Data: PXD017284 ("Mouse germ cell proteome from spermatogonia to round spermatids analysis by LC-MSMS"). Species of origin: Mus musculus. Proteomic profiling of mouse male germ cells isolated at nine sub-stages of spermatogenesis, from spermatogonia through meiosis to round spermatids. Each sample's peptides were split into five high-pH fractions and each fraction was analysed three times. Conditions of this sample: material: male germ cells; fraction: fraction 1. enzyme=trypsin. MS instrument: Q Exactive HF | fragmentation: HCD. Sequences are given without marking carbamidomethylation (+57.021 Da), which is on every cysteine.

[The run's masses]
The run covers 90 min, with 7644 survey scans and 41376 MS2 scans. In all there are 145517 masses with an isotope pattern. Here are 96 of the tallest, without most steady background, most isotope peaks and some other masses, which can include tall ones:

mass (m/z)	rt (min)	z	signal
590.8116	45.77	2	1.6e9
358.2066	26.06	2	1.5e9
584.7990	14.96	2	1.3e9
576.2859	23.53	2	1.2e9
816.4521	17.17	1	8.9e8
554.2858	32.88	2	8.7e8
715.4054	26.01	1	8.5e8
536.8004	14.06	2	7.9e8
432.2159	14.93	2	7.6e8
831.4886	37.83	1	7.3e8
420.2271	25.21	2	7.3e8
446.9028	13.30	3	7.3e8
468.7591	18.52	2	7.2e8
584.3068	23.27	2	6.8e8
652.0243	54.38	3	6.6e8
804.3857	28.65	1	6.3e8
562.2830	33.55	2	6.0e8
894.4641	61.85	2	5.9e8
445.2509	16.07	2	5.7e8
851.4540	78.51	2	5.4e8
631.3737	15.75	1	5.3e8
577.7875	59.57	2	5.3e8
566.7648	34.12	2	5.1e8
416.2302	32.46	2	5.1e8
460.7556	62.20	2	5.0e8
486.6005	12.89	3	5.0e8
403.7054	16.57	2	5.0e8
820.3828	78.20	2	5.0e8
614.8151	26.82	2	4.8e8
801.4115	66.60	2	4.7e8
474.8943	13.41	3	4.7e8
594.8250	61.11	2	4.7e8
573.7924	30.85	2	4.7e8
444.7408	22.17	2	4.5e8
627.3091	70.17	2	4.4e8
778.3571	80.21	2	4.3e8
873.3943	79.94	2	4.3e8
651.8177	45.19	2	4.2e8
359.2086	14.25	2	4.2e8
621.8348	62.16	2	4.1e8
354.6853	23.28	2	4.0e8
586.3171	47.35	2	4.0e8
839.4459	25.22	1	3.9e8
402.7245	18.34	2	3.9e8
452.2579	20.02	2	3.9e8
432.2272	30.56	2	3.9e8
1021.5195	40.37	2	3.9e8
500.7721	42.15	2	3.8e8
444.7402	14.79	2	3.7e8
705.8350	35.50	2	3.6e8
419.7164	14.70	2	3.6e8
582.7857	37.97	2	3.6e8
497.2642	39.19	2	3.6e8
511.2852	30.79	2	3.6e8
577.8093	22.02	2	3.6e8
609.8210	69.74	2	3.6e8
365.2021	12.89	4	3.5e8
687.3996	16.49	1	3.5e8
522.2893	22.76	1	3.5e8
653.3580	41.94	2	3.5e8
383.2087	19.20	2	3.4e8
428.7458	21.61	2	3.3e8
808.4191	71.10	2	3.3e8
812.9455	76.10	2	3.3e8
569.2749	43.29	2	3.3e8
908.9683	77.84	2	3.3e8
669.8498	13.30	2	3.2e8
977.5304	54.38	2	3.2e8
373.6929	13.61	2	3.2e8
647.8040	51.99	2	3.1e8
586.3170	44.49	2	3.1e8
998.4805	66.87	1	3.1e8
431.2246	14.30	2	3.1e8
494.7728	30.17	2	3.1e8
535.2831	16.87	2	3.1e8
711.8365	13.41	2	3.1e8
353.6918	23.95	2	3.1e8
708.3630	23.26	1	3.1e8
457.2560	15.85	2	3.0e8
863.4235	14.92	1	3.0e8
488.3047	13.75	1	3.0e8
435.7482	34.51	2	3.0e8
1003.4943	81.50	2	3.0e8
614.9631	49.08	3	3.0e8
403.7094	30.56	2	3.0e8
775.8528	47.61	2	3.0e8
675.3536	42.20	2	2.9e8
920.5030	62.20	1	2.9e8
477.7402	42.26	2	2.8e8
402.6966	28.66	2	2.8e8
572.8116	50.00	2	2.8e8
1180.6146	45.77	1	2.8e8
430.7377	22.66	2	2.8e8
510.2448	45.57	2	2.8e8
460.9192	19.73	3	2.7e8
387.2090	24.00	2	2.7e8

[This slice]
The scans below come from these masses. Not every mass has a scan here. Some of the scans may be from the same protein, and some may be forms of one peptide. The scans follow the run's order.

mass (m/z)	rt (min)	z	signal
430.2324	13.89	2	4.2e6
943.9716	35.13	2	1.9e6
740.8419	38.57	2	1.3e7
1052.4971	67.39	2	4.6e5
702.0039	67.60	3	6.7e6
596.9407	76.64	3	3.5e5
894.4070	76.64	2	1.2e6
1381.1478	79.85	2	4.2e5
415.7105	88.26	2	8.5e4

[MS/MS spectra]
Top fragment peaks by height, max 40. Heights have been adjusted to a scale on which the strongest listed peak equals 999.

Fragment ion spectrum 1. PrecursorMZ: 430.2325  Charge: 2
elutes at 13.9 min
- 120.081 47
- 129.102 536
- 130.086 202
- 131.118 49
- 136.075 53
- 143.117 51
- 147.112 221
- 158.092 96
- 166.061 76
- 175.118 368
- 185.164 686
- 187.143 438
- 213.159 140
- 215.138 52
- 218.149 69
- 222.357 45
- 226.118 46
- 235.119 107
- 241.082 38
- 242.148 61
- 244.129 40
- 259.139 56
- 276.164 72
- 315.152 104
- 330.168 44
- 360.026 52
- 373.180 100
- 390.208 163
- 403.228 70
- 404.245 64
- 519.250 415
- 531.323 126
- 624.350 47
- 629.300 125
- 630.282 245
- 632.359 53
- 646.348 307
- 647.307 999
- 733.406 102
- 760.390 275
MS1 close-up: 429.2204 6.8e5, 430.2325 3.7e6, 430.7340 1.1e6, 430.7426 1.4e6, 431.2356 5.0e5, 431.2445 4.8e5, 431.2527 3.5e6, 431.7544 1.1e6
Labelled peaks: 175.118 -> y1 +R; 276.164 -> y2 +T; 390.208 -> y3 +N; 519.250 -> y4 +E; 647.307 -> y5 +Q; 760.390 -> y6 +L; 213.159 -> b2 +VL; 158.092 -> y1-NH3; 259.139 -> y2-NH3; 373.180 -> y3-NH3; 629.300 -> y5-H2O; 630.282 -> y5-NH3; 315.152 -> y5-H2O^2; 185.164 -> a2; 242.148 -> internal-LQ
Candidates, best first:
* VLQENTR - almost certain, 99%
Protein: Transcription initiation factor TFIID subunit 1 (Taf1, Q80UV9)

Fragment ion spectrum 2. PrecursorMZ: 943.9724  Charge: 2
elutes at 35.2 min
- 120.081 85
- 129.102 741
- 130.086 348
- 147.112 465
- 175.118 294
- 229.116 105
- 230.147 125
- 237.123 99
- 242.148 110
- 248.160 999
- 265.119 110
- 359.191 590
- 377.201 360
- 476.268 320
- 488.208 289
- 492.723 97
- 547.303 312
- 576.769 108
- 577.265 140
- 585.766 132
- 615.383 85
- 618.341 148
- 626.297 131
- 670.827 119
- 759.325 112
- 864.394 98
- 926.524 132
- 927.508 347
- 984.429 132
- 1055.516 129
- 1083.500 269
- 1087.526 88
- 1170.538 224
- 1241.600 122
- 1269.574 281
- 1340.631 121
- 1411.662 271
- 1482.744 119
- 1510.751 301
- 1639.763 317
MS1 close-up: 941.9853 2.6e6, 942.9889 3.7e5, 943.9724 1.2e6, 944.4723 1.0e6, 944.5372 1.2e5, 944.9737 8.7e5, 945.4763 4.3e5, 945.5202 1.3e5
Labelled peaks: 147.112 -> y1 +K; 248.160 -> y2 +T; 377.201 -> y3 +E; 476.268 -> y4 +V; 547.303 -> y5 +A; 618.341 -> y6 +A; 488.208 -> b4; 759.325 -> b7 +PSS; 984.429 -> b9 +PQ; 492.723 -> b9^2; 1083.500 -> b10 +V; 1170.538 -> b11 +S; 585.766 -> b11^2; 1269.574 -> b12 +V; 1340.631 -> b13 +A; 670.827 -> b13^2; 1411.662 -> b14 +A; 1510.751 -> b15 +V; 1639.763 -> b16 +E; 129.102 -> y1-H2O; 130.086 -> y1-NH3; 230.147 -> y2-H2O; 359.191 -> y3-H2O; 576.769 -> b11-H2O^2; 577.265 -> b11-NH3^2; 626.297 -> b12-H2O^2; 1241.600 -> a12; 1482.744 -> a15; 229.116 -> internal-VE; 242.148 -> internal-VAA
Candidates, best first:
* SEDRPSSPQVSVAAVETK - almost certain, 99%
Protein: TP53-binding protein 1 (Tp53bp1, P70399)

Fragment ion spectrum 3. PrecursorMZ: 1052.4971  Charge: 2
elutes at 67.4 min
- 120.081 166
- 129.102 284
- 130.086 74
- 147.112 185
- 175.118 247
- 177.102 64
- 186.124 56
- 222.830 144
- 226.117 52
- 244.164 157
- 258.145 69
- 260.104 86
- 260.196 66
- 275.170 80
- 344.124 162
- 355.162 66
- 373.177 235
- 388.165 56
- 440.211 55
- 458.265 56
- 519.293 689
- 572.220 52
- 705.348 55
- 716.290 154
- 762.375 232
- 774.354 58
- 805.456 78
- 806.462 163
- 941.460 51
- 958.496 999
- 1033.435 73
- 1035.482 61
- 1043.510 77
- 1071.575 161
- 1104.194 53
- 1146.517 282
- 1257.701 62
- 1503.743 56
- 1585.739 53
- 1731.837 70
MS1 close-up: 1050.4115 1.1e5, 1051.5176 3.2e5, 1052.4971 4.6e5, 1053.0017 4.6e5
Labelled peaks: 147.112 -> y1 +K; 275.170 -> y2 +Q; 519.293 -> y4 +PF; 705.348 -> y6 +GE; 762.375 -> y7 +G; 958.496 -> y9 +PV; 1071.575 -> y10 +I; 1257.701 -> y12 +SV; 1503.743 -> y14 +DM; 1731.837 -> y16 +PM; 373.177 -> b3 +KDE; 716.290 -> b6 +PMD; 1033.435 -> b9 +MSV; 1146.517 -> b10 +I; 1585.739 -> b15; 129.102 -> y1-H2O; 130.086 -> y1-NH3; 258.145 -> y2-NH3; 941.460 -> y9-NH3; 226.117 -> b2-H2O; 355.162 -> b3-H2O; 1043.510 -> precursor-H2O^2; 344.124 -> internal-PMD; 440.211 -> internal-PVGGE; 120.081 -> imm. F
Candidates, best first:
* KDEPMDMSVIPVGGEPFQK - almost certain, 99%
Protein: TP53-binding protein 1 (Tp53bp1, P70399)

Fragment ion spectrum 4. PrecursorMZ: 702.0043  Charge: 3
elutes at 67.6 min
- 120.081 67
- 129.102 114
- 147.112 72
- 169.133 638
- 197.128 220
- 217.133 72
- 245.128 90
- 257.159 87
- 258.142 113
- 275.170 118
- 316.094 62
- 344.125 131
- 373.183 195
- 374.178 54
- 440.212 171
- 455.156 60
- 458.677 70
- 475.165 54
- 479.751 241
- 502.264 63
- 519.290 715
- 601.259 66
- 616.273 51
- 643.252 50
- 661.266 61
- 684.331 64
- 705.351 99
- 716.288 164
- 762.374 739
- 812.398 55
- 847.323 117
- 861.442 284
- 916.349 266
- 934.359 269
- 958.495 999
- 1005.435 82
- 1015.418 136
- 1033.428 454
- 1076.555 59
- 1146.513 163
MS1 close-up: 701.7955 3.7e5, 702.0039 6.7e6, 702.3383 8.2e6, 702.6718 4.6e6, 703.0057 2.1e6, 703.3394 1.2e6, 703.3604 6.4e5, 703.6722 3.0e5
Same neutral mass as scan 3, at another charge and at about the same time. Shared peaks include scan 3's b9, b10, y1, y2, y4, y6, y7 and y9.
Labelled peaks: 147.112 -> y1 +K; 275.170 -> y2 +Q; 519.290 -> y4 +PF; 705.351 -> y6 +GE; 762.374 -> y7 +G; 861.442 -> y8 +V; 958.495 -> y9 +P; 479.751 -> y9^2; 601.259 -> b5; 716.288 -> b6 +D; 847.323 -> b7 +M; 934.359 -> b8 +S; 1033.428 -> b9 +V; 1146.513 -> b10 +I; 129.102 -> y1-H2O; 257.159 -> y2-H2O; 258.142 -> y2-NH3; 502.264 -> y4-NH3; 916.349 -> b8-H2O; 458.677 -> b8-H2O^2; 1015.418 -> b9-H2O; 1005.435 -> a9; 169.133 -> internal-PV-CO; 197.128 -> internal-PV; 217.133 -> internal-PF-CO; 245.128 -> internal-PF; 344.125 -> internal-PMD; 373.183 -> internal-PFQ; 440.212 -> internal-PVGGE; 475.165 -> internal-PMDM; 661.266 -> internal-PMDMSV; 120.081 -> imm. F
Candidates, best first:
* KDEPMDMSVIPVGGEPFQK - almost certain, 99%
Protein: TP53-binding protein 1 (Tp53bp1, P70399)

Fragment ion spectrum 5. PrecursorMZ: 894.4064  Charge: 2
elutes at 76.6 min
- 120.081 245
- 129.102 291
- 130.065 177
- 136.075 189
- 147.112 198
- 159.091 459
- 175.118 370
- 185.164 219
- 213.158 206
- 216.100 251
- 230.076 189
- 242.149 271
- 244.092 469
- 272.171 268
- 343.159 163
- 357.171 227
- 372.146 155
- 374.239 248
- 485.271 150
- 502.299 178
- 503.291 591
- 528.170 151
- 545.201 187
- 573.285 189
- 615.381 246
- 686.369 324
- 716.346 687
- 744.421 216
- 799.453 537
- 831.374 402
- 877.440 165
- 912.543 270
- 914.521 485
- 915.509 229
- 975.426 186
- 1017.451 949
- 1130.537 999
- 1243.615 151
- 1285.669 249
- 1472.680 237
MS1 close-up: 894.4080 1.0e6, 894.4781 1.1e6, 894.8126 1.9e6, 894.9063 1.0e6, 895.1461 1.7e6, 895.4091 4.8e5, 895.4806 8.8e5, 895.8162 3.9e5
Labelled peaks: 175.118 -> y1 +R; 272.171 -> y2 +P; 716.346 -> y6; 831.374 -> y7 +D; 1017.451 -> y8 +W; 1130.537 -> y9 +I; 1243.615 -> y10 +I; 1472.680 -> y12 +DN; 545.201 -> b4; 528.170 -> b4-NH3; 343.159 -> internal-DNI; 159.091 -> imm. W
Candidates, best first:
* WEDNIIWDAQNMPR - almost certain, 99%
Protein: Transcription initiation factor TFIID subunit 1 (Taf1, Q80UV9)
Likely also present: KSEEVLLLQDQINEQGLEIQNLK [z=3] - 147.112 -> y1; 374.239 -> y3; 502.299 -> y4; 573.285 -> b5; 615.381 -> y5; 686.369 -> b6; 744.421 -> y6; 799.453 -> b7; 914.521 -> y8; 1285.669 -> y11

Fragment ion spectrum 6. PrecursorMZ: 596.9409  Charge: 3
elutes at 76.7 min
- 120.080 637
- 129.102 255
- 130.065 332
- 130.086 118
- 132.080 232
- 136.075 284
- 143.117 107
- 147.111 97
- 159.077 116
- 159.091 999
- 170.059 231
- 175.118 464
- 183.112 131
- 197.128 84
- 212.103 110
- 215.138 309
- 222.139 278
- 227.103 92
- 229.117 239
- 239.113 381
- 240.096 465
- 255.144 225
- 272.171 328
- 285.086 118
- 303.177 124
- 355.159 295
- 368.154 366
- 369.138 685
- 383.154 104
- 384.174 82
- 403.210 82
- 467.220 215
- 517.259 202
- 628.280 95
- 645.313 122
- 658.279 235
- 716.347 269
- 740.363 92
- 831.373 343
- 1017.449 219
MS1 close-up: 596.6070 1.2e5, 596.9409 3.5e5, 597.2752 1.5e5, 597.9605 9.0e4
Labelled peaks: 175.118 -> y1 +R; 272.171 -> y2 +P; 403.210 -> y3 +M; 645.313 -> y5 +QN; 716.347 -> y6 +A; 831.373 -> y7 +D; 1017.449 -> y8 +W; 658.279 -> b5; 255.144 -> y2-NH3; 628.280 -> y5-NH3; 159.091 -> imm. W
Candidates, best first:
* WEDNIIWDAQNMPR at M+1 - almost certain, 99%
Protein: Transcription initiation factor TFIID subunit 1 (Taf1, Q80UV9)

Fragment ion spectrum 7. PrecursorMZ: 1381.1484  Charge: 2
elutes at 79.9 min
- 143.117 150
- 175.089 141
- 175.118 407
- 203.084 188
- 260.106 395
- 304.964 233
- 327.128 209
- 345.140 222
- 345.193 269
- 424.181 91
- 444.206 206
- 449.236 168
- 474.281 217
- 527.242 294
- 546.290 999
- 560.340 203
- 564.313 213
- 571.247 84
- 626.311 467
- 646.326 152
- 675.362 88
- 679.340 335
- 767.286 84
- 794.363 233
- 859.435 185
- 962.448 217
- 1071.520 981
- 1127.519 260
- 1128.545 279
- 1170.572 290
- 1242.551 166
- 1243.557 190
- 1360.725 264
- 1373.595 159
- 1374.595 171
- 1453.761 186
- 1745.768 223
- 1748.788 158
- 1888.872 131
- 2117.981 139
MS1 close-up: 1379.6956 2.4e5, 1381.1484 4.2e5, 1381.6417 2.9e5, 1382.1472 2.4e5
Labelled peaks: 175.118 -> y1 +R; 474.281 -> y3 +WL; 646.326 -> y5 +GD; 859.435 -> y7 +NV; 1071.520 -> y9 +PD; 1170.572 -> y10 +V; 1888.872 -> y18; 2117.981 -> y21 +SAA; 345.140 -> b4; 444.206 -> b5 +V; 327.128 -> b4-H2O; 527.242 -> b6-H2O; 626.311 -> b7-H2O
Candidates, best first:
* [+42.0106]-ASSGVTVSAAGSASEASEVPDNVGDWLR - highly likely, 90%
Protein: Mitochondrial import receptor subunit TOM6 homolog (Tomm6, Q9CQN3)

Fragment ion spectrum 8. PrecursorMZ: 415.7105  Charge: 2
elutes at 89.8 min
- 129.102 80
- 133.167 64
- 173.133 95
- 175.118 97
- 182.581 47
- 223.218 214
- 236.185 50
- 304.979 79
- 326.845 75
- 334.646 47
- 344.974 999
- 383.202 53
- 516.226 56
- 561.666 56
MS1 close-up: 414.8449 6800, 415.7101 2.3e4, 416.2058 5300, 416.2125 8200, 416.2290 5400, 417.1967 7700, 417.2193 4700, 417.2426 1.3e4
Labelled peaks: 175.118 -> y1 +R
Candidates, best first:
* KGPEM[+15.9949]PR - about even, 60%
* none of these - about even, 40%
Protein: Serine/threonine-protein kinase LMTK3 (Lmtk3, Q5XJV6), if the peptide is right

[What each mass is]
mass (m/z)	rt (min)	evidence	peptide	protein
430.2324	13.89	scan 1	VLQENTR	Taf1
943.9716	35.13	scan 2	SEDRPSSPQVSVAAVETK	Tp53bp1
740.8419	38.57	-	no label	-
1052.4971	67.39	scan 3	KDEPMDMSVIPVGGEPFQK	Tp53bp1
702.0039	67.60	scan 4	KDEPMDMSVIPVGGEPFQK	Tp53bp1
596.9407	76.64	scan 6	WEDNIIWDAQNMPR at M+1	Taf1
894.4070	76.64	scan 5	WEDNIIWDAQNMPR	Taf1
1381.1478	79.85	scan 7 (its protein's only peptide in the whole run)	[+42.0106]-ASSGVTVSAAGSASEASEVPDNVGDWLR	Tomm6 (rests on one peptide)
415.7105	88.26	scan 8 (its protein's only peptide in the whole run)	KGPEM[+15.9949]PR (uncertain)	Lmtk3, if the peptide is right (rests on one peptide)

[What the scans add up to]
- Scans 1, 5 and 6: 2 peptides of Transcription initiation factor TFIID subunit 1 (Taf1, Q80UV9). These scans cover residues 501-514 and 1785-1791 of its 1891 residues.
- Scans 2, 3 and 4: 2 peptides of TP53-binding protein 1 (Tp53bp1, P70399). These scans cover residues 262-279 and 390-408 of its 1969 residues.